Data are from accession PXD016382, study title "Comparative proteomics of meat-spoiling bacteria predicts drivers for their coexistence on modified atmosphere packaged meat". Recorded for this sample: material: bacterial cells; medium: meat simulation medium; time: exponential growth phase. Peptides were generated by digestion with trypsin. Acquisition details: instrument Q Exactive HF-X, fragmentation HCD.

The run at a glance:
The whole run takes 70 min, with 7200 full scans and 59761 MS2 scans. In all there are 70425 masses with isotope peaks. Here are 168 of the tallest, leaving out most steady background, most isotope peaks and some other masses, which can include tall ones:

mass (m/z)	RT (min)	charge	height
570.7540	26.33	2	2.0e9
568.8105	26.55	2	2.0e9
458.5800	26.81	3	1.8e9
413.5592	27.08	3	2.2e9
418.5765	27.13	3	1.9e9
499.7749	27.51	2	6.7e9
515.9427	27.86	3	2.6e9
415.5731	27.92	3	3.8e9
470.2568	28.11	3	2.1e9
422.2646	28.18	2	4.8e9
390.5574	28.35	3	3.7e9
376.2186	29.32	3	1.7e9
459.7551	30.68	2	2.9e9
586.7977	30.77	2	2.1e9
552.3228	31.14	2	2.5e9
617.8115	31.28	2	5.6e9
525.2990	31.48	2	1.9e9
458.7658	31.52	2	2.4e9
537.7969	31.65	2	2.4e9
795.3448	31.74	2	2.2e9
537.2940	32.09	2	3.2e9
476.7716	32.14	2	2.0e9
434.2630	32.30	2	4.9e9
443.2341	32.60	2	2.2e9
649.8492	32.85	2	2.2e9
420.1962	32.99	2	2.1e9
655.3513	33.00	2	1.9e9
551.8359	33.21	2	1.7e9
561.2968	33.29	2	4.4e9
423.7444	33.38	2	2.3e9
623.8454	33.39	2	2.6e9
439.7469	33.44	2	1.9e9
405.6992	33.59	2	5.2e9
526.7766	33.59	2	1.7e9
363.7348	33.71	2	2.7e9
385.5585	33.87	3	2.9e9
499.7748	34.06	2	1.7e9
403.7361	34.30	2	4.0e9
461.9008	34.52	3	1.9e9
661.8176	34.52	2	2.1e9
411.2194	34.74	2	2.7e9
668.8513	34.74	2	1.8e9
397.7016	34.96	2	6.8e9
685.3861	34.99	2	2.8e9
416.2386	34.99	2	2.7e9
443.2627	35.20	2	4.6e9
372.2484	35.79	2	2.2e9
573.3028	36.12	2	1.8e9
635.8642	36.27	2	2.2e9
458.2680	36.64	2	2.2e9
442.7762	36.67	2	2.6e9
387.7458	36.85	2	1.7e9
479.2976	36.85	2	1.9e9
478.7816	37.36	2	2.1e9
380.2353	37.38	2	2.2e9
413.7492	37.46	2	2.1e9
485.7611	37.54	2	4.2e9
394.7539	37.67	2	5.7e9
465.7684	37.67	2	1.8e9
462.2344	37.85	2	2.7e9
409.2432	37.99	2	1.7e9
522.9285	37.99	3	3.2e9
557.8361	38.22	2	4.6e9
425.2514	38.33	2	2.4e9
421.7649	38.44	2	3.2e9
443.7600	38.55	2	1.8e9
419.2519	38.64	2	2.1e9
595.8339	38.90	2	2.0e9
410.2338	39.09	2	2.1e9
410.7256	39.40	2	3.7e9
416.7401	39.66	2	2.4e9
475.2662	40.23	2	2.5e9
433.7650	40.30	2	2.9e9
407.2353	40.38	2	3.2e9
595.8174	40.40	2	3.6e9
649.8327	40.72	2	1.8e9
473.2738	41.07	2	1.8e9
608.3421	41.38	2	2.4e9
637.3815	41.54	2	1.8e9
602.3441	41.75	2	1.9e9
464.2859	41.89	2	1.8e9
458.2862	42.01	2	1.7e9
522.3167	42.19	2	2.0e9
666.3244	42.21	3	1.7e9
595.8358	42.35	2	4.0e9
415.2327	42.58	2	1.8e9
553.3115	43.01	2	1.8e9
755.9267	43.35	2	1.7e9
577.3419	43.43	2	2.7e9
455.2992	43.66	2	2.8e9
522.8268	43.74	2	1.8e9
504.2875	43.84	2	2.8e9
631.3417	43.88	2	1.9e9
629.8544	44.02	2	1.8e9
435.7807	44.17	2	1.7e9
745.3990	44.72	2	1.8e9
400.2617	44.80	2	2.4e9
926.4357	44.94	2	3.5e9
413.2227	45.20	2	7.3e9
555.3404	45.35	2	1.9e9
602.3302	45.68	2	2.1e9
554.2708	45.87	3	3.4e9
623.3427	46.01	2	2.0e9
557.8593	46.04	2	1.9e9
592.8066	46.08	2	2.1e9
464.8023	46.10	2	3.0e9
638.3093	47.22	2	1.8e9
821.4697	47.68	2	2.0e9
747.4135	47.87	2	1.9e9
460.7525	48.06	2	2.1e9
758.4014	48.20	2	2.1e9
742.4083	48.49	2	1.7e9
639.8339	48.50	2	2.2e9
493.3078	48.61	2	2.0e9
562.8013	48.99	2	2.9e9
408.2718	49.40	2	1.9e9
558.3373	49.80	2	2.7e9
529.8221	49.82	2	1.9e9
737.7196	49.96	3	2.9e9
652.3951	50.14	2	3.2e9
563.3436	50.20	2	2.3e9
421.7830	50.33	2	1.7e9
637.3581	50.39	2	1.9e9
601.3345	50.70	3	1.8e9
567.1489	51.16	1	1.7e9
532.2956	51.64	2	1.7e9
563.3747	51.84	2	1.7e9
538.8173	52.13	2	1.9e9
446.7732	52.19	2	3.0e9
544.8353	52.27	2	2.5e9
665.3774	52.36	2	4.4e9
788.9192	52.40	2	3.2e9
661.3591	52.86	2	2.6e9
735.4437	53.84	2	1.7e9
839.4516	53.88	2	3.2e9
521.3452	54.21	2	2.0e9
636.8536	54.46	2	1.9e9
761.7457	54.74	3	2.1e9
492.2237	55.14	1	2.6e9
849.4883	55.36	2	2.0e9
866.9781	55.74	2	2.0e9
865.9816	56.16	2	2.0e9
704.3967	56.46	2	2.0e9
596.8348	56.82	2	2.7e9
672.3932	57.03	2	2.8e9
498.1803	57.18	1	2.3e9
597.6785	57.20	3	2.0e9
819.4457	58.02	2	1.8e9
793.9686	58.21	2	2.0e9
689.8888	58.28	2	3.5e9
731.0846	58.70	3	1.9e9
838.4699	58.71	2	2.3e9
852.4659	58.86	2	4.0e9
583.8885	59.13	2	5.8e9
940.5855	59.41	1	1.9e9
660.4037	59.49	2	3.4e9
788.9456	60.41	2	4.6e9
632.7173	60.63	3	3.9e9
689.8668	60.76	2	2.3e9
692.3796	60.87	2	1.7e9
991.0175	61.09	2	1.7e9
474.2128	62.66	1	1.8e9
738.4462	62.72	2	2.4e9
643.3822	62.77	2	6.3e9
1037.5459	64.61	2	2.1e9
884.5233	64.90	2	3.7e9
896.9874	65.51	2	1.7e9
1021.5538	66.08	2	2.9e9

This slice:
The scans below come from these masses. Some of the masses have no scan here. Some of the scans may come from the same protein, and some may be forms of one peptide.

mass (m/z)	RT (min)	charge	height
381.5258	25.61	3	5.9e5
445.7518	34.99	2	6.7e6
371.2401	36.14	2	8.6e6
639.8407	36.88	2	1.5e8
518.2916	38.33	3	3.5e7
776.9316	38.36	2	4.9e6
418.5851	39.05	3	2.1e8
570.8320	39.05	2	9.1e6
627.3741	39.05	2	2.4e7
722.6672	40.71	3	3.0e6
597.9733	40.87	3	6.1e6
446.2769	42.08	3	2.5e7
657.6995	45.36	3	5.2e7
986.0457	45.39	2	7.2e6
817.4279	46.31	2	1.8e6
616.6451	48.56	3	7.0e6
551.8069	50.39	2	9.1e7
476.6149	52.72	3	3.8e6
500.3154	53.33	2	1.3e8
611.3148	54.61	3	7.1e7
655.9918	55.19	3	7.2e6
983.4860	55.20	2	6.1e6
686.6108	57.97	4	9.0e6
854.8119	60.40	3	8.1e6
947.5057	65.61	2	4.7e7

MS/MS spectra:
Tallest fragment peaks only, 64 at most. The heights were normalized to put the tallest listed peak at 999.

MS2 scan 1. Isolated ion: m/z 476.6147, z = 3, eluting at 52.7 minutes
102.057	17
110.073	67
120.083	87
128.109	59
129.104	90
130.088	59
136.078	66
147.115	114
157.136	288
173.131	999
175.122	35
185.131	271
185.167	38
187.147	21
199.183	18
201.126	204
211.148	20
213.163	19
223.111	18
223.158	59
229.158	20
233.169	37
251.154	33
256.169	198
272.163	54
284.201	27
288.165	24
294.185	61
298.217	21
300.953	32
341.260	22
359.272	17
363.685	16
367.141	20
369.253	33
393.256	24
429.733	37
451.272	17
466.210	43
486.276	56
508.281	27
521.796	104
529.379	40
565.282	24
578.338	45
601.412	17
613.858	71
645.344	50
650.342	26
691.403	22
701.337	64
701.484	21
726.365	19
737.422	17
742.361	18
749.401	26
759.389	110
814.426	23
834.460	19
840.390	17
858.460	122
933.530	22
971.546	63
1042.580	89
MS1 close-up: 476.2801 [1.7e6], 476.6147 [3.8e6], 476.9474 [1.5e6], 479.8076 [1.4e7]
Interpretation: SIALALVNHDVFK picked at isotope +1
Posterior probability: 99%
Also possible: none found
Protein: Aminomethyltransferase (gcvT, A0A2X0S375)
What each peak is:
| m/z | ion |
|---|---|
| 173.131 | a2 |
| 157.136 | int IA-CO |
| 185.131 | int IA |
| 201.126 | b2 |
| 256.169 | int ALA |
| 858.460 | y7 |
| 147.115 | y1 |
| 759.389 | y6 |
| 521.796 | y9 2+ |
| 129.104 | y1-H2O |
| 1042.580 | y9 |
| 120.083 | imm(F) |
| 613.858 | y11 2+ |
| 110.073 | imm(H) |
| 971.546 | y8 |
| 294.185 | y2 |
| 130.088 | y1-NH3 |
| 486.276 | y8 2+ |
| 272.163 | b3 |
| 645.344 | y5 |
| 578.338 | y10 2+ |
| 466.210 | int VNHD |
| 185.167 | int LV-CO |
| 429.733 | y7 2+ |
| 369.253 | int IALA |
| 508.281 | y4 |
| 284.201 | int ALV |
| 393.256 | y3 |
| 298.217 | int IAL |
| 367.141 | int NHD |
| 213.163 | int LV |
| 742.361 | y6-NH3 |
| 451.272 | b9-H2O 2+ |

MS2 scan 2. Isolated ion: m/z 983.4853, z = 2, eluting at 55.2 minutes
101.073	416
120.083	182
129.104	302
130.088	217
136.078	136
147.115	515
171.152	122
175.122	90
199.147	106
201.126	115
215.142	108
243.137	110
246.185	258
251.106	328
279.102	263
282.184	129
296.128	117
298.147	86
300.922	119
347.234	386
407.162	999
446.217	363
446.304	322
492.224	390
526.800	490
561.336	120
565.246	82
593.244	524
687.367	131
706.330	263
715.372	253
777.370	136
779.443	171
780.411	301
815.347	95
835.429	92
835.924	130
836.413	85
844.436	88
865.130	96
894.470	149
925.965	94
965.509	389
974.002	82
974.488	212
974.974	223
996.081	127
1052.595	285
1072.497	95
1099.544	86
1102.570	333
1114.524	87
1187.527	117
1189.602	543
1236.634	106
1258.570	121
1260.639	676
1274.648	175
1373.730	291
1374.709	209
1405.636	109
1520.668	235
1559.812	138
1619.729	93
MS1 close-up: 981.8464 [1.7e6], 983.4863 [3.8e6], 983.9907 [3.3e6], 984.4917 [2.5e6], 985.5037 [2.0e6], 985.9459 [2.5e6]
Interpretation: DYQWLASHADAFDVTVK
Posterior probability: 99%
Also possible: none found
Protein: Aminomethyltransferase (gcvT, A0A2X0S375)
What each peak is:
| m/z | ion |
|---|---|
| 407.162 | b3 |
| 1260.639 | y12 |
| 1189.602 | y11 |
| 593.244 | b4 |
| 147.115 | y1 |
| 101.073 | imm(Q) |
| 965.509 | y9 |
| 347.234 | y3 |
| 1102.570 | y10 |
| 251.106 | a2 |
| 446.304 | y4 |
| 129.104 | y1-H2O |
| 780.411 | y14 2+ |
| 1373.730 | y13 |
| 706.330 | b5 |
| 279.102 | b2 |
| 246.185 | y2 |
| 1520.668 | b13 |
| 974.974 | prec-NH3 2+ |
| 130.088 | y1-NH3 |
| 974.488 | prec-H2O 2+ |
| 120.083 | imm(F) |
| 779.443 | y7 |
| 894.470 | y8 |
| 1559.812 | y14 |
| 136.078 | imm(Y) |
| 777.370 | b6 |
| 687.367 | y13 2+ |
| 835.924 | y15-NH3 2+ |
| 1258.570 | b11 |
| 561.336 | y5 |
| 1187.527 | b10 |
| 201.126 | int VT |
| 1405.636 | b12 |
| 1072.497 | b9 |
| 925.965 | y16 2+ |
| 1619.729 | b14 |
| 835.429 | y15-H2O 2+ |
| 844.436 | y15 2+ |
| 565.246 | a4 |

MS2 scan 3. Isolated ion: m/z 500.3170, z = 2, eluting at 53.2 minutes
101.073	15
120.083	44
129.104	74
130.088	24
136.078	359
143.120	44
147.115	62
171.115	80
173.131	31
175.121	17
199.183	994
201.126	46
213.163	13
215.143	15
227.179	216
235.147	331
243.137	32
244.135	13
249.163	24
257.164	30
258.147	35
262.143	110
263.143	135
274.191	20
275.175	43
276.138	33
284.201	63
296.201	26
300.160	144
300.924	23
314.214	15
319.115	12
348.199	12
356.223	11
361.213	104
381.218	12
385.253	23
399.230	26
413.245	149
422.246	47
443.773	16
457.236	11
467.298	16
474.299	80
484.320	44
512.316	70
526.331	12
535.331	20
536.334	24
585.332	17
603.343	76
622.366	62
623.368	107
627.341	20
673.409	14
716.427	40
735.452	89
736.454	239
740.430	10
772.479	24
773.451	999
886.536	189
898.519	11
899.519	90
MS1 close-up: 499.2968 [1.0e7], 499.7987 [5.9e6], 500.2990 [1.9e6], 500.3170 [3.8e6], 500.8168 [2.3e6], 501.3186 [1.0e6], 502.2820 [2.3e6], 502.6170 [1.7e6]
Interpretation: IIGLELVDK
Posterior probability: 99%
Also possible: none found
Protein: Aminomethyltransferase (gcvT, A0A2X0S375)
What each peak is:
| m/z | ion |
|---|---|
| 773.451 | y7 |
| 199.183 | a2 |
| 227.179 | b2 |
| 886.536 | y8 |
| 413.245 | int IGLE |
| 300.160 | int GLE |
| 262.143 | y2 |
| 361.213 | y3 |
| 171.115 | int IG |
| 474.299 | y4 |
| 603.343 | y5 |
| 129.104 | y1-H2O |
| 284.201 | b3 |
| 147.115 | y1 |
| 143.120 | int IG-CO |
| 716.427 | y6 |
| 243.137 | int LE |
| 130.088 | y1-NH3 |
| 585.332 | y5-H2O |
| 443.773 | y8 2+ |
| 215.143 | int LE-CO |
| 213.163 | int LV |
| 244.135 | y2-H2O |
| 526.331 | b5 |
| 457.236 | int ELVD |
| 356.223 | int LEL |
Probably co-isolated: VYLSLFQK [z=2] - b2 263.143, y2 275.175, y3 422.246, y4 535.331, y5 622.366, y6 735.452, y7 898.519

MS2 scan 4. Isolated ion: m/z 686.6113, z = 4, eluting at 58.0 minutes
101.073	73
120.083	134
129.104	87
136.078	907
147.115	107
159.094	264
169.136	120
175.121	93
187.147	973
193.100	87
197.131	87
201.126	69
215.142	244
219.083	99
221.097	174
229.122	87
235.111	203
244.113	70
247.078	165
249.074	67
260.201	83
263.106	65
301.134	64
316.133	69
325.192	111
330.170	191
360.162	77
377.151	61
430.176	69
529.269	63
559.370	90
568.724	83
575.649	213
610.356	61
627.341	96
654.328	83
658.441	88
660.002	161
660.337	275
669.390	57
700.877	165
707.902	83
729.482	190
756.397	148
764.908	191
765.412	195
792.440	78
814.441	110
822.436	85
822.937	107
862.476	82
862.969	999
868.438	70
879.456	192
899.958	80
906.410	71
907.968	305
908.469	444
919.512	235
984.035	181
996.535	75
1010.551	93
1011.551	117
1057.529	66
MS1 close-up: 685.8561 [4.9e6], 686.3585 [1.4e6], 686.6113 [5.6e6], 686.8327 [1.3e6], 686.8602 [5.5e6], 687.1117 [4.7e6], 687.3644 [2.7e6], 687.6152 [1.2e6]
Interpretation: TIDFGGWELPVQFSGIKEEHQAVR
Posterior probability: 99%
Also possible: none found
Protein: Aminomethyltransferase (gcvT, A0A2X0S375)
What each peak is:
| m/z | ion |
|---|---|
| 862.969 | y15 2+ |
| 187.147 | a2 |
| 159.094 | imm(W) |
| 215.142 | b2 |
| 919.512 | y16 2+ |
| 575.649 | y15 3+ |
| 235.111 | int FS |
| 765.412 | y13 2+ isotope |
| 330.170 | b3 |
| 764.908 | y13 2+ |
| 984.035 | y17 2+ |
| 700.877 | y12 2+ |
| 756.397 | y20 3+ |
| 120.083 | imm(F) |
| 325.192 | int PVQ |
| 814.441 | y14 2+ |
| 627.341 | y11 2+ |
| 175.121 | y1 |
| 197.131 | b2-H2O |
| 229.122 | int ID |
| 996.535 | y8 |
| 101.073 | imm(Q) |
| 906.410 | b8 |
| 868.438 | y7 |
| 244.113 | int GW |
| 316.133 | int WE |
| 430.176 | int GGWE |
| 201.126 | int ID-CO |
| 263.106 | int DF |
| 301.134 | int GGW |
| 610.356 | y5 |
| 377.151 | int DFGG |

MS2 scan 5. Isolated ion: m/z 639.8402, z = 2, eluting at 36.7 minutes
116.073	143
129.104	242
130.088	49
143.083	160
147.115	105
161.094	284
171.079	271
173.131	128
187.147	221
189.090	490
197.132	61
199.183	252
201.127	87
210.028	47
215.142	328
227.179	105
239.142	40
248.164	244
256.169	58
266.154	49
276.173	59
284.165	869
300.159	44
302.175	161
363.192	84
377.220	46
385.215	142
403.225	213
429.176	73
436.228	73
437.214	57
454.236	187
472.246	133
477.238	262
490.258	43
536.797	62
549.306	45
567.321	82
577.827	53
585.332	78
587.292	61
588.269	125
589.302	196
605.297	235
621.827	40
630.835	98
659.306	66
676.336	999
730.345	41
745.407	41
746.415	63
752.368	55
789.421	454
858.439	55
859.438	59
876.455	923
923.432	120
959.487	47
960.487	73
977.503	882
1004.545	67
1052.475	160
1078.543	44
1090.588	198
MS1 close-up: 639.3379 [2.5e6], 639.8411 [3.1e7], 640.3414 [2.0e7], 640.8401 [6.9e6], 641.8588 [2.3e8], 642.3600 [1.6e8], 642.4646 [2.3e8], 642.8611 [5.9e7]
Interpretation: STLTSIAQNDTK
Posterior probability: 99%
Also possible: none found
Protein: HTH cro/C1-type domain-containing protein (BTBSAS_10123, A0A1D2LX34)
What each peak is:
| m/z | ion |
|---|---|
| 676.336 | y6 |
| 876.455 | y8 |
| 977.503 | y9 |
| 284.165 | b3-H2O |
| 189.090 | b2 |
| 789.421 | y7 |
| 215.142 | int TL |
| 161.094 | a2 |
| 171.079 | b2-H2O |
| 477.238 | y4 |
| 248.164 | y2 |
| 129.104 | y1-H2O |
| 605.297 | y5 |
| 187.147 | int TL-CO |
| 403.225 | b4 |
| 1090.588 | y10 |
| 302.175 | b3 |
| 385.215 | b4-H2O |
| 472.246 | b5-H2O |
| 173.131 | int SI-CO |
| 588.269 | y5-NH3 |
| 147.115 | y1 |
| 630.835 | prec-H2O 2+ |
| 201.127 | int SI |
| 363.192 | y3 |
| 585.332 | b6-H2O |
| 429.176 | int AQND |
| 659.306 | y6-NH3 |
| 536.797 | y10-H2O 2+ |
| 197.132 | int TL-H2O |
| 587.292 | y5-H2O |
| 859.438 | y8-H2O isotope |
| 858.439 | y8-H2O |
| 130.088 | y1-NH3 |
| 959.487 | y9-H2O |
| 490.258 | b5 |
Probably co-isolated: LLEGNYPDTTR [z=2] - b2 227.179, y2 276.173, y3 377.220, y5 589.302, y6 752.368, y8 923.432, y9 1052.475

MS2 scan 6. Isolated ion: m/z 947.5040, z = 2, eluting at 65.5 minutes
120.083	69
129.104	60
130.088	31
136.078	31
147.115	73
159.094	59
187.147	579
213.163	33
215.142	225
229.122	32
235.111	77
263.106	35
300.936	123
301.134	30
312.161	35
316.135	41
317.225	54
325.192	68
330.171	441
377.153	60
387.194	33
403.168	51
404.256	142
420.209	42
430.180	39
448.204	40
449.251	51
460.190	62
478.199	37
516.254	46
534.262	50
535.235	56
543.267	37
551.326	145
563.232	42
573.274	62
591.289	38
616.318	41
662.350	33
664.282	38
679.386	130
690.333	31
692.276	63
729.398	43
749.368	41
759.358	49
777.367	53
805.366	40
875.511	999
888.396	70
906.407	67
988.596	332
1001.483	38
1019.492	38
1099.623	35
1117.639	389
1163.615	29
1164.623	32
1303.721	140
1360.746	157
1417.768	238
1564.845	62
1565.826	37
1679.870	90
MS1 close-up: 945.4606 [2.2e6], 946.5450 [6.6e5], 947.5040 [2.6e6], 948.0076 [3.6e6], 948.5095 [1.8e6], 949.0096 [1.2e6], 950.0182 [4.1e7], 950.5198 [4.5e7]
Against scan 4, this peptide measures about 849.42 Da lighter. Shared peaks include scan 4's b2, b3 and b8. Shifted by that mass: scan 4's y8 to 147.115 (y1 here).
Interpretation: TIDFGGWELPVQFSGIK
Posterior probability: 99%
Also possible: none found
Protein: Aminomethyltransferase (gcvT, A0A2X0S375)
What each peak is:
| m/z | ion |
|---|---|
| 875.511 | y8 |
| 187.147 | a2 |
| 330.171 | b3 |
| 1117.639 | y10 |
| 988.596 | y9 |
| 1417.768 | y13 |
| 215.142 | b2 |
| 1360.746 | y12 |
| 551.326 | y5 |
| 404.256 | y4 |
| 1303.721 | y11 |
| 679.386 | y6 |
| 1679.870 | y15 |
| 235.111 | int FS |
| 147.115 | y1 |
| 888.396 | b8-H2O |
| 120.083 | imm(F) |
| 325.192 | int PVQ |
| 906.407 | b8 |
| 1564.845 | y14 |
| 573.274 | b6-H2O |
| 377.153 | int DFGG |
| 129.104 | y1-H2O |
| 159.094 | imm(W) |
| 317.225 | y3 |
| 777.367 | b7 |
| 534.262 | b5 |
| 759.358 | b7-H2O |
| 516.254 | b5-H2O |
| 616.318 | int PVQFSG |
| 749.368 | a7 |
| 316.135 | int WE |
| 448.204 | int FGGW |
| 430.180 | int GGWE |
| 1019.492 | b9 |
| 1001.483 | b9-H2O |
| 591.289 | b6 |
| 312.161 | b3-H2O |
| 1099.623 | y10-H2O |
| 263.106 | int DF |
| 229.122 | int ID |
| 130.088 | y1-NH3 |
| 301.134 | int GGW |

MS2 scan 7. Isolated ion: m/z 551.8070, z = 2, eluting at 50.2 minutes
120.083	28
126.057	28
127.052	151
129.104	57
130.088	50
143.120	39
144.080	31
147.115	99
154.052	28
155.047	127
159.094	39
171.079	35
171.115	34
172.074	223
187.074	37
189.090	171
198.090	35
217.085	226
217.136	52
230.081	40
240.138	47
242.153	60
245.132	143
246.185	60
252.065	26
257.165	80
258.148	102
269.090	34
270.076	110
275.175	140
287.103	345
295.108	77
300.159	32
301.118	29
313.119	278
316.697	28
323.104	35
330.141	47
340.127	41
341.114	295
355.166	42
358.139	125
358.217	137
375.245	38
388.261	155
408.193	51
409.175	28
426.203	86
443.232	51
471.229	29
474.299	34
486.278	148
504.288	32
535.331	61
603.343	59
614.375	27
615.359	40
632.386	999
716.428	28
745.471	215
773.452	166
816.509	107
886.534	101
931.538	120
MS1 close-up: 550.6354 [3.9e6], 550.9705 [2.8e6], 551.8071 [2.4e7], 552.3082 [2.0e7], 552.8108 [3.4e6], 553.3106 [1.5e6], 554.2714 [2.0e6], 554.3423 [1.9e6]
Interpretation: GNDALPFLQK
Posterior probability: 99%
Also possible: none found
Protein: Aminomethyltransferase (gcvT, A0A2X0S375)
What each peak is:
| m/z | ion |
|---|---|
| 632.386 | y5 |
| 287.103 | b3 |
| 341.114 | b4-NH3 |
| 172.074 | b2 |
| 745.471 | y6 |
| 388.261 | y3 |
| 486.278 | int PFLQ |
| 245.132 | int PF |
| 275.175 | y2 |
| 358.217 | int LPF |
| 155.047 | b2-NH3 |
| 358.139 | b4 |
| 931.538 | y8 |
| 270.076 | b3-NH3 |
| 816.509 | y7 |
| 258.148 | y2-NH3 |
| 147.115 | y1 |
| 257.165 | y2-H2O |
| 535.331 | y4 |
| 242.153 | int LQ |
| 129.104 | y1-H2O |
| 217.136 | int PF-CO |
| 443.232 | a5 |
| 130.088 | y1-NH3 |
| 340.127 | b4-H2O |
| 615.359 | y5-NH3 |
| 230.081 | int ND |
| 187.074 | int DA |
| 269.090 | b3-H2O |
| 300.159 | int DAL |
| 144.080 | a2 |
| 301.118 | int NDA |
| 471.229 | b5 |
| 316.697 | y5 2+ |
| 120.083 | imm(F) |
Probably co-isolated: SELGIELDVK [z=2] - b2 217.085, y2 246.185, y4 474.299, y5 603.343, y6 716.428, y7 773.452, y8 886.534

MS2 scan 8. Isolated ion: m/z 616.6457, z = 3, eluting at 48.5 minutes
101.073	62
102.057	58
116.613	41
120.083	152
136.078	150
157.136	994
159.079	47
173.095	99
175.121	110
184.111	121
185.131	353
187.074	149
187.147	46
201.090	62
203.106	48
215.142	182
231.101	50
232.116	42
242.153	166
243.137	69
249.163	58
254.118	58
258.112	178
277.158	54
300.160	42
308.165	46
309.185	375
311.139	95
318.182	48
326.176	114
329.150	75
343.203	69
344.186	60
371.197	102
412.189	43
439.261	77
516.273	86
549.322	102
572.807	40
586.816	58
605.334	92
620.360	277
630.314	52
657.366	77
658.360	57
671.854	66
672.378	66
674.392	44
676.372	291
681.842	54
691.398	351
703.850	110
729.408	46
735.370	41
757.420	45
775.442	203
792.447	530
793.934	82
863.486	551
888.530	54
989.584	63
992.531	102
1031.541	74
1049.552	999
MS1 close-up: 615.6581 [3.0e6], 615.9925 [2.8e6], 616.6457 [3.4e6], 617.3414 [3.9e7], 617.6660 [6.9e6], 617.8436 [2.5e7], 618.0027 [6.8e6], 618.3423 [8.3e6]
Interpretation: EAAGLFDVSHM[Oxidation]GEITVR
Posterior probability: 90%
Also possible: none found
Protein: Aminomethyltransferase (gcvT, A0A2X0S375)
What each peak is:
| m/z | ion |
|---|---|
| 309.185 | y5 2+ |
| 120.083 | imm(F) |
| 703.850 | y12 2+ |
| 175.121 | y1 |
| 173.095 | a2 |
| 311.139 | b4-H2O |
| 657.366 | y6-NH3 |
| 329.150 | b4 |
| 671.854 | y12-CH4SO 2+ |
| 201.090 | b2 |
| 102.057 | a1 |
| 254.118 | b3-H2O |
| 630.314 | y11 2+ |
| 674.392 | y6 |
| 572.807 | y10 2+ |
Probably co-isolated: ELTLVASSLGGGK [z=2] - b2 243.137, y4 318.182, b3 344.186, y7 605.334, y8 676.372, y9 775.442, y10 888.530

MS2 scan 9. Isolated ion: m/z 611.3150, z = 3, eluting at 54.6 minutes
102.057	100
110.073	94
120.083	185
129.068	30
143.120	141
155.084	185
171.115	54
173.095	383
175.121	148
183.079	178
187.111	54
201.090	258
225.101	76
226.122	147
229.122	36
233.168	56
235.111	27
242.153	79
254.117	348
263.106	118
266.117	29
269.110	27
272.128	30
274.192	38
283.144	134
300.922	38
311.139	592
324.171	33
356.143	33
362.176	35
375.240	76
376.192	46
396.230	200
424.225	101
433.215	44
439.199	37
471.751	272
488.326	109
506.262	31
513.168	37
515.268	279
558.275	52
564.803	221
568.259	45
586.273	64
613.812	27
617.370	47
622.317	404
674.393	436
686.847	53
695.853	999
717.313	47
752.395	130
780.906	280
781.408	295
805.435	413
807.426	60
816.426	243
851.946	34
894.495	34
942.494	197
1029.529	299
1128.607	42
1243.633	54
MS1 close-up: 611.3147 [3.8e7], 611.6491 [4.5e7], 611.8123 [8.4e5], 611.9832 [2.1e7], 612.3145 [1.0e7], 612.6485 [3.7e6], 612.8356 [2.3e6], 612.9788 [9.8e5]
Relative to scan 8, the neutral mass is about 15.99 Da lighter. The peaks in common include scan 8's b2, y1 and y6. Shifted by that mass, divided by the ion's charge: scan 8's y10 2+ to 564.803, y11 2+ to 622.317, y12 2+ to 695.853.
Interpretation: EAAGLFDVSHMGEITVR
Posterior probability: 99%
Also possible: none found
Protein: Aminomethyltransferase (gcvT, A0A2X0S375)
What each peak is:
| m/z | ion |
|---|---|
| 695.853 | y12 2+ |
| 311.139 | b4-H2O |
| 674.393 | y6 |
| 805.435 | y7 |
| 622.317 | y11 2+ |
| 173.095 | a2 |
| 254.117 | b3-H2O |
| 1029.529 | y9 |
| 781.408 | y14 2+ isotope |
| 780.906 | y14 2+ |
| 515.268 | y9 2+ |
| 471.751 | y8 2+ |
| 201.090 | b2 |
| 816.426 | y15 2+ |
| 564.803 | y10 2+ |
| 942.494 | y8 |
| 120.083 | imm(F) |
| 183.079 | b2-H2O |
| 175.121 | y1 |
| 143.120 | int GL-CO |
| 752.395 | y13 2+ |
| 263.106 | int FD |
| 488.326 | y4 |
| 424.225 | b5-H2O |
| 102.057 | a1 |
| 110.073 | imm(H) |
| 242.153 | int AGL |
| 375.240 | y3 |
| 225.101 | int SH |
| 807.426 | y15-H2O 2+ |
| 171.115 | int GL |
| 1243.633 | y11 |
| 187.111 | int VS |
| 686.847 | y12-H2O 2+ |
| 617.370 | y5 |
| 376.192 | int LFD |
| 433.215 | int GLFD |
| 1128.607 | y10 |
| 274.192 | y2 |
| 439.199 | int DVSH |
| 362.176 | int FDV |
| 851.946 | y16 2+ |
| 356.143 | int SHM |
| 324.171 | int VSH |
| 506.262 | y9-H2O 2+ |
| 129.068 | int AG |
| 272.128 | b3 |
| 235.111 | int FD-CO |
| 269.110 | int HM |

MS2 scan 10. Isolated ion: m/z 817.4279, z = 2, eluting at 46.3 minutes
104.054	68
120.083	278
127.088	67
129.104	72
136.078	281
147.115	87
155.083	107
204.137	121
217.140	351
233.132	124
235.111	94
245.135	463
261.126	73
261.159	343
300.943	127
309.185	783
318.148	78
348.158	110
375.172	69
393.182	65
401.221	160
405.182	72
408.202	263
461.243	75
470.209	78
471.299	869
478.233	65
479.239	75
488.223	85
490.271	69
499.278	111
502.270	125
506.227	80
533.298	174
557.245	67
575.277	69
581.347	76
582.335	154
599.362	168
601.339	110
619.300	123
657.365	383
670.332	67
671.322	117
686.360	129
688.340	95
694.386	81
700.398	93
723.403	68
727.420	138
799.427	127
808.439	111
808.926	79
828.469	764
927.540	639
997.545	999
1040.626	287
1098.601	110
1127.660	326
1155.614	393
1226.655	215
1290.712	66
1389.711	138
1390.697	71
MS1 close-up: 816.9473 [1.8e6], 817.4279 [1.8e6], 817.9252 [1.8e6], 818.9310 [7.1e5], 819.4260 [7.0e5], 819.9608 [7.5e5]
Interpretation: MLYAGTPAEVVTPER
Posterior probability: 99%
Also possible: none found
Protein: ABC transporter ATP-binding protein (fhuC, A0A1D2LKN1)
What each peak is:
| m/z | ion |
|---|---|
| 997.545 | y9 |
| 245.135 | b2 |
| 1155.614 | y11 |
| 217.140 | a2 |
| 136.078 | imm(Y) |
| 408.202 | b3 |
| 1226.655 | y12 |
| 401.221 | y3 |
| 1389.711 | y13 |
| 686.360 | y13-H2O 2+ |
| 502.270 | y4 |
| 619.300 | b6-H2O |
| 499.278 | y9 2+ |
| 601.339 | y5 |
| 1098.601 | y10 |
| 479.239 | b4 |
| 490.271 | y9-H2O 2+ |
| 104.054 | imm(M) |
| 393.182 | int YAGT |
Probably co-isolated: STGPYSLVTQQPLGGK [z=2] - y1 147.115, y2 204.137, y3 261.159, y5 471.299, y6 599.362, y7 727.420, y8 828.469, y9 927.540, y10 1040.626, y11 1127.660

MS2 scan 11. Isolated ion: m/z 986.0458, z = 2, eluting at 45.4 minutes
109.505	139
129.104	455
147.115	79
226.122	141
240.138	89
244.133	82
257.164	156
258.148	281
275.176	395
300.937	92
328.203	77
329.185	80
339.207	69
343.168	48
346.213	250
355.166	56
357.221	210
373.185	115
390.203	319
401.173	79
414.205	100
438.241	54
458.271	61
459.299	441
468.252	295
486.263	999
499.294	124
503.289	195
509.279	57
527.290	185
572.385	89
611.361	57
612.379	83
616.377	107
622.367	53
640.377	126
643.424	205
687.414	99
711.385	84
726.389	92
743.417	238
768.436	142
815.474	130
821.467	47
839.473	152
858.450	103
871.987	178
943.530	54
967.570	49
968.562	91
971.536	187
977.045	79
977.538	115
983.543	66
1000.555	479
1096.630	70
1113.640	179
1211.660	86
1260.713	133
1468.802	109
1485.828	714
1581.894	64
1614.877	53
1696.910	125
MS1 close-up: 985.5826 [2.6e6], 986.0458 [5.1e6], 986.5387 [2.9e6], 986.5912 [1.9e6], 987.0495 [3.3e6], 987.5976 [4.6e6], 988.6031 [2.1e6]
Interpretation: LDKEPQFIGQQALIDQK
Posterior probability: 99%
Also possible: none found
Protein: Aminomethyltransferase (gcvT, A0A2X0S375)
What each peak is:
| m/z | ion |
|---|---|
| 486.263 | b4 |
| 1485.828 | y13 |
| 1000.555 | y9 |
| 129.104 | y1-H2O |
| 275.176 | y2 |
| 390.203 | y3 |
| 468.252 | b4-H2O |
| 258.148 | y2-NH3 |
| 743.417 | y13 2+ |
| 357.221 | b3 |
| 503.289 | y4 |
| 971.536 | b8 |
| 1113.640 | y10 |
| 871.987 | y15 2+ |
| 257.164 | y2-H2O |
| 226.122 | int PQ |
| 1260.713 | y11 |
| 815.474 | y7 |
| 1696.910 | b15 |
| 977.538 | prec-NH3 2+ |
| 1468.802 | b13 |
| 616.377 | y5 |
| 858.450 | b7 |
| 687.414 | y6 |
| 726.389 | b13-NH3 2+ |
| 244.133 | int DK |
| 147.115 | y1 |
| 977.045 | prec-H2O 2+ |
| 339.207 | b3-H2O |
| 1581.894 | b14 |
| 458.271 | a4 |
| 355.166 | int EPQ |
| 943.530 | y8 |
| 1614.877 | y14 |

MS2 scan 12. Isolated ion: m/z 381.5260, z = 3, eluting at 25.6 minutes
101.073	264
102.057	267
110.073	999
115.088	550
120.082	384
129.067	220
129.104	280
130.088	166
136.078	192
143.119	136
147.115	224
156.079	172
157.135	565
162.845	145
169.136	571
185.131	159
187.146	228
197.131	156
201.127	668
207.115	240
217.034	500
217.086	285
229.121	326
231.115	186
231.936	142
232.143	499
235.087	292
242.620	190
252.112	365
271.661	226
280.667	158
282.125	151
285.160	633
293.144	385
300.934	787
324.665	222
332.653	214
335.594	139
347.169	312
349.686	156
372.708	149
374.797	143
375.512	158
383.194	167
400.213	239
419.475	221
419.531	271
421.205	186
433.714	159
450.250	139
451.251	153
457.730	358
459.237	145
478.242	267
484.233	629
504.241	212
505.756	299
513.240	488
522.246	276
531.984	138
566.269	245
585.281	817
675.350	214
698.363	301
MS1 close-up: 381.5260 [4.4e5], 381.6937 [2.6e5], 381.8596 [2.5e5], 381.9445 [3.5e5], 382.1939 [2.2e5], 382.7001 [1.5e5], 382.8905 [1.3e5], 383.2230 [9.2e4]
Interpretation: VEDTLTHDGR
Posterior probability: 99%
Also possible: none found
Protein: Metal-independent alpha-mannosidase (BTBSAS_20069, A0A2X0QHU9)
What each peak is:
| m/z | ion |
|---|---|
| 110.073 | imm(H) |
| 585.281 | y5 |
| 201.127 | a2 |
| 484.233 | y4 |
| 232.143 | y2 |
| 513.240 | y9-H2O 2+ |
| 293.144 | y5 2+ |
| 457.730 | y8 2+ |
| 229.121 | b2 |
| 347.169 | y3 |
| 698.363 | y6 |
| 522.246 | y9 2+ |
| 102.057 | imm(E) |
| 400.213 | y7 2+ |
| 242.620 | y4 2+ |
| 349.686 | y6 2+ |

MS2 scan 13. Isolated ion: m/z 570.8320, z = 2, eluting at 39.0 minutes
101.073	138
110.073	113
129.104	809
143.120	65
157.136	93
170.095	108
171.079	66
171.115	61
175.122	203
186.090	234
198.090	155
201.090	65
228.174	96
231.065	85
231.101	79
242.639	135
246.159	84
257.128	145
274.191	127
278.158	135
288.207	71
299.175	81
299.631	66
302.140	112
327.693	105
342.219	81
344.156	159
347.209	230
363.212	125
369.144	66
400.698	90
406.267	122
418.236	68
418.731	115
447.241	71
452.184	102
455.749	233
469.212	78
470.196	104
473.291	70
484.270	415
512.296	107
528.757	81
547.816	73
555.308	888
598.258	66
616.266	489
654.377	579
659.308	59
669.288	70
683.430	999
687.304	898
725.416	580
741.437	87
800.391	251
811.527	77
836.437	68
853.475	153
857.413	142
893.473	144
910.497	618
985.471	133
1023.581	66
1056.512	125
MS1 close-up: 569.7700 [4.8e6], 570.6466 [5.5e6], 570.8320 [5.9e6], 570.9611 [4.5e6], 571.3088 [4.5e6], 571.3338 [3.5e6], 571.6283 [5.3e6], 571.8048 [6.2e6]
Interpretation: DDVKPIGLGAR
Posterior probability: 80%
Also possible: none found
Protein: Aminomethyltransferase (gcvT, A0A2X0S375), if the peptide is right
What each peak is:
| m/z | ion |
|---|---|
| 683.430 | y7 |
| 175.122 | y1 |
| 406.267 | y8 2+ |
| 302.140 | a3 |
| 231.065 | b2 |
| 246.159 | y2 |
| 342.219 | y7 2+ |
| 811.527 | y8 |
| 473.291 | y5 |

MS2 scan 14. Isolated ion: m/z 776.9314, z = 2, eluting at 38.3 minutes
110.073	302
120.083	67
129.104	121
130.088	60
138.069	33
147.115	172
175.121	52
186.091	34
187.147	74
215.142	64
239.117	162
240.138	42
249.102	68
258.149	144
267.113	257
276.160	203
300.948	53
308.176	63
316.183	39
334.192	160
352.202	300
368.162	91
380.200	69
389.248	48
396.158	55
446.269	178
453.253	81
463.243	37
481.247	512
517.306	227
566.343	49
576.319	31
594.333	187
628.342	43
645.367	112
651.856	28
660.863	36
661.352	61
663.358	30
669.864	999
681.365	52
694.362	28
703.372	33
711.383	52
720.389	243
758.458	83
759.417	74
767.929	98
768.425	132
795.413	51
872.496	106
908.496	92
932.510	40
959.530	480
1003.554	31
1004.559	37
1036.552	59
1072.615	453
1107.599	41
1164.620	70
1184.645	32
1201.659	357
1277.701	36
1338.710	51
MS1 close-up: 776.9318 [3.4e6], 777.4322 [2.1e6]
Interpretation: ITHEISNLQAGIEK
Posterior probability: 99%
Also possible: none found
Protein: HTH cro/C1-type domain-containing protein (BTBSAS_10123, A0A1D2LX34)
What each peak is:
| m/z | ion |
|---|---|
| 669.864 | y12 2+ |
| 481.247 | b4 |
| 959.530 | y9 |
| 1072.615 | y10 |
| 1201.659 | y11 |
| 110.073 | imm(H) |
| 352.202 | b3 |
| 267.113 | int HE |
| 720.389 | y13 2+ |
| 517.306 | y5 |
| 276.160 | y2 |
| 594.333 | b5 |
| 446.269 | y4 |
| 147.115 | y1 |
| 239.117 | int TH |
| 334.192 | b3-H2O |
| 258.149 | y2-H2O |
| 768.425 | prec-NH3 2+ |
| 129.104 | y1-H2O |
| 645.367 | y6 |
| 872.496 | y8 |
| 767.929 | prec-H2O 2+ |
| 908.496 | b8 |
| 368.162 | int THE |
| 758.458 | y7 |
| 453.253 | a4 |
| 187.147 | a2 |
| 1164.620 | b11 |
| 380.200 | int HEI |
| 249.102 | int HE-H2O |
| 215.142 | b2 |
| 661.352 | y12-NH3 2+ |
| 130.088 | y1-NH3 |
| 1036.552 | b9 |
| 681.365 | b6 |
| 711.383 | y13-H2O 2+ |
| 795.413 | b7 |
| 1338.710 | y12 |
| 389.248 | y3 |
| 628.342 | y6-NH3 |
| 1107.599 | b10 |
| 1277.701 | b12 |
| 660.863 | y12-H2O 2+ |
| 576.319 | b5-H2O |
| 663.358 | b6-H2O |

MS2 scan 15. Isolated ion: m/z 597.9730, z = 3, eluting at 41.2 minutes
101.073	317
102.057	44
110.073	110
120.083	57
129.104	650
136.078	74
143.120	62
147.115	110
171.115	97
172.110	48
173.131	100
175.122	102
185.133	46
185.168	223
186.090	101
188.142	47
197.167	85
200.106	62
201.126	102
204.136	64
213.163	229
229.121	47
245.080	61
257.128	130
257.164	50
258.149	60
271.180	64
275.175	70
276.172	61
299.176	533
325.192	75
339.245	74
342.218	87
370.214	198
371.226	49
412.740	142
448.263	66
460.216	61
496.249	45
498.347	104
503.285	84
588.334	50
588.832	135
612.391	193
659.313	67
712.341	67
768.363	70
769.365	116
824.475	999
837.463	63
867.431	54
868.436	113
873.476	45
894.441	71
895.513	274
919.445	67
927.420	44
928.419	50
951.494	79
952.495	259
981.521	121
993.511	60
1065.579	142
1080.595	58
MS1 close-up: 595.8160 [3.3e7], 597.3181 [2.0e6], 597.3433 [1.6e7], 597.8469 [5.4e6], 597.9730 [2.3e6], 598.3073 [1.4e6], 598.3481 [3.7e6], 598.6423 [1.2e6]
Interpretation: KTLLSSENPYYYEGK
Posterior probability: 75%
Also possible: none found
Protein: Metal-independent alpha-mannosidase (BTBSAS_20069, A0A2X0QHU9), if the peptide is right
What each peak is:
| m/z | ion |
|---|---|
| 129.104 | y1-H2O |
| 147.115 | y1 |
| 136.078 | imm(Y) |
| 659.313 | y5 |
| 919.445 | y7 |
| 204.136 | y2 |
| 460.216 | y7 2+ |
| 873.476 | b8 |
| 496.249 | y4 |
| 102.057 | imm(E) |

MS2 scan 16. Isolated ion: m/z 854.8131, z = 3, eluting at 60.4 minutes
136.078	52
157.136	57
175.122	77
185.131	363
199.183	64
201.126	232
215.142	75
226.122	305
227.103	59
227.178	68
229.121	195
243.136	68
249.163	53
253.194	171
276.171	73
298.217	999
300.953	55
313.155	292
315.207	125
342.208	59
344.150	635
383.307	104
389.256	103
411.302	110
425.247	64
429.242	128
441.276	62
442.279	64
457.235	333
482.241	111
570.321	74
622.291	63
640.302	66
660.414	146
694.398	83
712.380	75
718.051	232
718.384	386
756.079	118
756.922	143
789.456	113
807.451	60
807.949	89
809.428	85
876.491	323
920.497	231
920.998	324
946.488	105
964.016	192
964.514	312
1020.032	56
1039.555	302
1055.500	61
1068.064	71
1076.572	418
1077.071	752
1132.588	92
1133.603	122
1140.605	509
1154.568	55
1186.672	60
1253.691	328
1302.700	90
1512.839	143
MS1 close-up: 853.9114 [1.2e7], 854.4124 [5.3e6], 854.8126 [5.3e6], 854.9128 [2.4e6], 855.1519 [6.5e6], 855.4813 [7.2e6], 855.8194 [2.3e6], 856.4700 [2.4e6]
Interpretation: LAILPQSPETPIGLSVHDLVSYGR
Posterior probability: 99%
Also possible: none found
Protein: ABC transporter ATP-binding protein (fhuC, A0A1D2LKN1)
What each peak is:
| m/z | ion |
|---|---|
| 298.217 | b3 |
| 1077.071 | y20 2+ isotope |
| 1076.572 | y20 2+ |
| 185.131 | b2 |
| 920.998 | y17 2+ isotope |
| 964.514 | y18 2+ isotope |
| 313.155 | int PQS |
| 920.497 | y17 2+ |
| 964.016 | y18 2+ |
| 756.922 | y14 2+ |
| 1512.839 | y14 |
| 482.241 | y4 |
| 411.302 | b4 |
| 946.488 | y8 |
| 383.307 | a4 |
| 1132.588 | y10 |
| 1302.700 | y12 |
| 807.949 | y15 2+ isotope |
| 809.428 | y7 |
| 694.398 | y6 |
| 175.122 | y1 |
| 1068.064 | y20-NH3 2+ |
| 640.302 | int PQSPET |
| 807.451 | y15 2+ |
| 157.136 | a2 |
| 136.078 | imm(Y) |
Probably co-isolated: DIDILTYSEGTILTR [z=2] - b2 229.121, y2 276.171, b3 344.150, y3 389.256, b4 457.235, b5 570.321, y6 660.414, y7 789.456, y8 876.491, y9 1039.555, y10 1140.605, y11 1253.691

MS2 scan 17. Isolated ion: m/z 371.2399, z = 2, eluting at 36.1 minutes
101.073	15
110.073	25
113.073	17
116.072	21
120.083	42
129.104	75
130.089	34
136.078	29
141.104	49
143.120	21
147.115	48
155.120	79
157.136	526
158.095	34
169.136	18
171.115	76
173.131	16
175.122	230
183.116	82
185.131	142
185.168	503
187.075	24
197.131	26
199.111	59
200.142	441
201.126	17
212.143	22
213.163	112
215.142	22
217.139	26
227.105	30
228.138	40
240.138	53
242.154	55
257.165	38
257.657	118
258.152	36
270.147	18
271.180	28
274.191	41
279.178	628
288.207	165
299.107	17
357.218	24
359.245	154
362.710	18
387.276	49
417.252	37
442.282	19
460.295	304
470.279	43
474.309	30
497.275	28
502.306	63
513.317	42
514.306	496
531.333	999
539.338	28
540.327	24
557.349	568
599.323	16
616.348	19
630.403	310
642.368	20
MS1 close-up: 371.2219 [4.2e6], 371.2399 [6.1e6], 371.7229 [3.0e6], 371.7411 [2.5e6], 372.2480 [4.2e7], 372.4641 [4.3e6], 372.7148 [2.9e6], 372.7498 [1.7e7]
Interpretation: AIPTALR
Posterior probability: 98%
Also possible: none found
Protein: HTH cro/C1-type domain-containing protein (BTBSAS_10123, A0A1D2LX34)
What each peak is:
| m/z | ion |
|---|---|
| 279.178 | y5 2+ |
| 557.349 | y5 |
| 157.136 | a2 |
| 460.295 | y4 |
| 175.122 | y1 |
| 288.207 | y2 |
| 359.245 | y3 |
| 185.131 | b2 |
| 158.095 | y1-NH3 |
| 271.180 | y2-NH3 |
| 539.338 | y5-H2O |
| 540.327 | y5-NH3 |
| 442.282 | y4-H2O |
| 270.147 | int PTA |

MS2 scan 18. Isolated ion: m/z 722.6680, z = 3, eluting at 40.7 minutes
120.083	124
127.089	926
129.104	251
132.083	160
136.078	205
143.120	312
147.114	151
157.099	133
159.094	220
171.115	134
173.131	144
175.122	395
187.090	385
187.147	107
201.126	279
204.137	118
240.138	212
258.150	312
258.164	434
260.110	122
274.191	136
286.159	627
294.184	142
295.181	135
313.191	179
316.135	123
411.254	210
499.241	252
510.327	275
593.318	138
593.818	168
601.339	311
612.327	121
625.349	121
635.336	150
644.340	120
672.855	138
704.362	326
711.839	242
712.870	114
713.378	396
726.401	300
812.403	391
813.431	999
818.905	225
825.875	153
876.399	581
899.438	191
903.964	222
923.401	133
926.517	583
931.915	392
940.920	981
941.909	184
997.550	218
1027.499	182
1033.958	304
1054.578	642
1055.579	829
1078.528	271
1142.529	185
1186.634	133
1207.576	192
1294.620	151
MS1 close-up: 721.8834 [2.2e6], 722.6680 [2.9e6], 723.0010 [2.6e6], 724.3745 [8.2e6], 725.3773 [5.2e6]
Interpretation: VWETEQNHDQSPYTFER
Posterior probability: 99%
Also possible: none found
Protein: Metal-independent alpha-mannosidase (BTBSAS_20069, A0A2X0QHU9)
What each peak is:
| m/z | ion |
|---|---|
| 940.920 | y15 2+ |
| 286.159 | b2 |
| 876.399 | y14 2+ |
| 258.164 | a2 |
| 175.122 | y1 |
| 931.915 | b15 2+ |
| 812.403 | y6 |
| 1033.958 | y16 2+ |
| 159.094 | imm(W) |
| 136.078 | imm(Y) |
| 899.438 | y7 |
| 1142.529 | y9 |
| 1027.499 | y8 |
| 825.875 | y13 2+ |
| 923.401 | b15-NH3 2+ |
| 120.083 | imm(F) |
Probably co-isolated: VGTMGALSTDVHVR [z=2] - b2 157.099, b3 258.150, y2 274.191, y3 411.254, y5 625.349, y6 726.401, y7 813.431, y8 926.517, y10 1054.578

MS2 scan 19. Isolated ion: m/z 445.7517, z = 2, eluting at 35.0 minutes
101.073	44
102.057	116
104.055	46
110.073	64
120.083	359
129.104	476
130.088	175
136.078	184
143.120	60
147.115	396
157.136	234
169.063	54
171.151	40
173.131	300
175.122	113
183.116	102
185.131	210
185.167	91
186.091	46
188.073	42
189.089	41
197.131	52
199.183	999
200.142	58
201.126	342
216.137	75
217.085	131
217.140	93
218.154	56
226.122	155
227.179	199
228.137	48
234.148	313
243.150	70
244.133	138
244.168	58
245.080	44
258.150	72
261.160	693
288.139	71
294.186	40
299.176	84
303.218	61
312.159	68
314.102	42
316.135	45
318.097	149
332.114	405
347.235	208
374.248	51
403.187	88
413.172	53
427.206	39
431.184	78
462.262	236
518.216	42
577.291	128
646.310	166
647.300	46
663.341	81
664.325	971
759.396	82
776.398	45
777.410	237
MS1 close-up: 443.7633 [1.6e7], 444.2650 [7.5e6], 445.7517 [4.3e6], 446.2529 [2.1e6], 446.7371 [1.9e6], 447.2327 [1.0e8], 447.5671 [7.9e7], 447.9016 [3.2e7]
Interpretation: LLSN[Deamidated]DLSK
Posterior probability: 99%
Also possible: none found
Protein: Aminomethyltransferase (gcvT, A0A2X0S375)
What each peak is:
| m/z | ion |
|---|---|
| 199.183 | a2 |
| 664.325 | y6 |
| 129.104 | y1-H2O |
| 147.115 | y1 |
| 201.126 | int LS |
| 234.148 | y2 |
| 173.131 | int LS-CO |
| 777.410 | y7 |
| 462.262 | y4 |
| 347.235 | y3 |
| 227.179 | b2 |
| 130.088 | y1-NH3 |
| 646.310 | y6-H2O |
| 318.097 | int SN[Deamidated]D |
| 577.291 | y5 |
| 183.116 | int LS-H2O |
| 759.396 | y7-H2O |
| 431.184 | int LSN[Deamidated]D |
| 216.137 | y2-H2O |
| 647.300 | y6-NH3 |

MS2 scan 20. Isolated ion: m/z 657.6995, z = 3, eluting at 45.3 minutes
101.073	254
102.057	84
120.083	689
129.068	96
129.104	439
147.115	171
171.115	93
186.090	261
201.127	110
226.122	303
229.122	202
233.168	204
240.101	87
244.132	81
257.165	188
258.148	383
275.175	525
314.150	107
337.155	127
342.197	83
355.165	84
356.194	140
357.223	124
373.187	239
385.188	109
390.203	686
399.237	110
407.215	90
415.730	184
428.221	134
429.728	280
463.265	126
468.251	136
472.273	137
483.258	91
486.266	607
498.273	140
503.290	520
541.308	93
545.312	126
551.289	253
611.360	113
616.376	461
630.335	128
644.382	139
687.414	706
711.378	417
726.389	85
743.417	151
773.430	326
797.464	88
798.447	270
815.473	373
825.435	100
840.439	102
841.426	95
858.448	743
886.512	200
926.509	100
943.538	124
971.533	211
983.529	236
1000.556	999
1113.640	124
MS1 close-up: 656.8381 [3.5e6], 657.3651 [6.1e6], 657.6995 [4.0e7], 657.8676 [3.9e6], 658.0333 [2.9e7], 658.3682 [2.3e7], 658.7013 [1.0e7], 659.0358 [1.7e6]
The same neutral mass as scan 11, at another charge and at about the same time. The peaks in common include that scan's y4, y5, y6, y7, y8, y9, y10 and y13 2+.
Interpretation: LDKEPQFIGQQALIDQK
Posterior probability: 99%
Also possible: none found
Protein: Aminomethyltransferase (gcvT, A0A2X0S375)
What each peak is:
| m/z | ion |
|---|---|
| 1000.556 | y9 |
| 858.448 | b7 |
| 687.414 | y6 |
| 120.083 | imm(F) |
| 390.203 | y3 |
| 486.266 | b8 2+ |
| 275.175 | y2 |
| 503.290 | y4 |
| 616.376 | y5 |
| 129.104 | y1-H2O |
| 711.378 | b6 |
| 258.148 | y2-NH3 |
| 815.473 | y7 |
| 226.122 | int PQ |
| 429.728 | b7 2+ |
| 798.447 | y7-NH3 |
| 186.090 | int GQ |
| 101.073 | imm(Q) |
| 983.529 | y9-NH3 |
| 971.533 | b8 |
| 229.122 | b2 |
| 257.165 | y2-H2O |
| 147.115 | y1 |
| 743.417 | y13 2+ |
| 356.194 | b6 2+ |
| 472.273 | y8 2+ |
| 468.251 | b4-H2O |
| 337.155 | int EPQ-H2O |
| 463.265 | y8-H2O 2+ |
| 1113.640 | y10 |
| 943.538 | y8 |
| 399.237 | y7-H2O 2+ |
| 201.127 | a2 |
| 385.188 | int GQQA |
| 314.150 | int GQQ |
| 840.439 | b7-H2O |
| 926.509 | y8-NH3 |
| 841.426 | b7-NH3 |
| 797.464 | y7-H2O |
| 726.389 | b13-NH3 2+ |
| 355.165 | int EPQ |
| 102.057 | imm(E) |
| 244.132 | int DK |
Probably co-isolated: LGEQIEVEIQR [z=2] - b2 171.115, b4 428.221, b5 541.308, y4 545.312, y5 644.382, y6 773.430, y7 886.512

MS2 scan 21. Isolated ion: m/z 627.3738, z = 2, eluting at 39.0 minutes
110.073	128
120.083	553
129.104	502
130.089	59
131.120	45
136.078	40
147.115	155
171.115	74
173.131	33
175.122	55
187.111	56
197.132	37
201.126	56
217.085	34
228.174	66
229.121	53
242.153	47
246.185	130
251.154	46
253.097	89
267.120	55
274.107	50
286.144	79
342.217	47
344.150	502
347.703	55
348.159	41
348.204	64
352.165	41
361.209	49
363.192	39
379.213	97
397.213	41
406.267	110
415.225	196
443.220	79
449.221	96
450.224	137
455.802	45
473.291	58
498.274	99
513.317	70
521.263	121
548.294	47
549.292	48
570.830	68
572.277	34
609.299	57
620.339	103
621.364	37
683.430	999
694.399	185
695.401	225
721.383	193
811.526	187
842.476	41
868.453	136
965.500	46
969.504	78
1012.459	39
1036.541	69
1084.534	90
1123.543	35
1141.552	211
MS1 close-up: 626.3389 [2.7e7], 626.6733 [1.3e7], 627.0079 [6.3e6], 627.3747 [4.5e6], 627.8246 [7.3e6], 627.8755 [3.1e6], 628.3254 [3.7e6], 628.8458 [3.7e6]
Interpretation: LDDVKPIGLGAR
Posterior probability: 99%
Also possible: none found
Protein: Aminomethyltransferase (gcvT, A0A2X0S375)
What each peak is:
| m/z | ion |
|---|---|
| 683.430 | y7 |
| 344.150 | b3 |
| 415.225 | a4 |
| 811.526 | y8 |
| 406.267 | y8 2+ |
| 443.220 | b4 |
| 513.317 | y10 2+ |
| 570.830 | y11 2+ |
| 473.291 | y5 |
| 201.126 | a2 |
| 175.122 | y1 |
| 229.121 | b2 |
| 242.153 | int LGA |
| 342.217 | y7 2+ |
| 455.802 | y9 2+ |
Probably co-isolated: IGDTFTVASSEK [z=2] - y1 147.115, b2 171.115, b3 286.144, y3 363.192, y4 450.224, y5 521.263, y6 620.339, y7 721.383, y8 868.453, y9 969.504, y10 1084.534, y11 1141.552

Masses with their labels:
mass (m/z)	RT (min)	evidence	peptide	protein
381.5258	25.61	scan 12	VEDTLTHDGR	Metal-independent alpha-mannosidase (A0A2X0QHU9)
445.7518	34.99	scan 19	LLSN[Deamidated]DLSK	gcvT
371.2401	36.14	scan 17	AIPTALR	HTH cro/C1-type domain-containing protein (A0A1D2LX34)
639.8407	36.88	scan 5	STLTSIAQNDTK	HTH cro/C1-type domain-containing protein (A0A1D2LX34)
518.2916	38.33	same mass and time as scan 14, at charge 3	ITHEISNLQAGIEK	HTH cro/C1-type domain-containing protein (A0A1D2LX34)
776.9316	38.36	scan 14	ITHEISNLQAGIEK	HTH cro/C1-type domain-containing protein (A0A1D2LX34)
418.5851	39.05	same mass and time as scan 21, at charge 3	LDDVKPIGLGAR	gcvT
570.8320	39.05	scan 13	DDVKPIGLGAR (uncertain)	gcvT, if the peptide is right
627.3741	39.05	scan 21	LDDVKPIGLGAR	gcvT
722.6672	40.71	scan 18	VWETEQNHDQSPYTFER	Metal-independent alpha-mannosidase (A0A2X0QHU9)
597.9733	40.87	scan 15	KTLLSSENPYYYEGK (uncertain)	Metal-independent alpha-mannosidase (A0A2X0QHU9), if the peptide is right
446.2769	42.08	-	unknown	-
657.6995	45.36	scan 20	LDKEPQFIGQQALIDQK	gcvT
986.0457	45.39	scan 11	LDKEPQFIGQQALIDQK	gcvT
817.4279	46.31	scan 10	MLYAGTPAEVVTPER	fhuC
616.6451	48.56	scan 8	EAAGLFDVSHM[Oxidation]GEITVR	gcvT
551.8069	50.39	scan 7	GNDALPFLQK	gcvT
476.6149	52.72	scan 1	SIALALVNHDVFK picked at isotope +1	gcvT
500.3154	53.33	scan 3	IIGLELVDK	gcvT
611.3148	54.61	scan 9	EAAGLFDVSHMGEITVR	gcvT
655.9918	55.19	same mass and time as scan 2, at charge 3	DYQWLASHADAFDVTVK	gcvT
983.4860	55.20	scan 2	DYQWLASHADAFDVTVK	gcvT
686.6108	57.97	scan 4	TIDFGGWELPVQFSGIKEEHQAVR	gcvT
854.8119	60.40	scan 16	LAILPQSPETPIGLSVHDLVSYGR	fhuC
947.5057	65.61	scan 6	TIDFGGWELPVQFSGIK	gcvT

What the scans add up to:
- Scans 1, 2, 3, 4, 6, 7, 8, 9, 11, 19, 20 and 21: 10 peptides of Aminomethyltransferase (gcvT, A0A2X0S375). These scans cover residues 20-78, 122-138, 217-228, 261-277, 285-293 and 324-336 of its 363 residues. Scan 13 may belong here too.
- Scans 5, 14 and 17: 3 peptides of HTH cro/C1-type domain-containing protein (BTBSAS_10123, A0A1D2LX34). These scans cover residues 29-40, 71-84 and 147-153 of its 202 residues.
- Scans 10 and 16: 2 peptides of ABC transporter ATP-binding protein (fhuC, A0A1D2LKN1). These scans cover residues 79-102 and 217-231 of its 265 residues.
- Scans 12 and 18: 2 peptides of Metal-independent alpha-mannosidase (BTBSAS_20069, A0A2X0QHU9). These scans cover residues 172-188 and 193-202 of its 429 residues. Scan 15 may belong here too.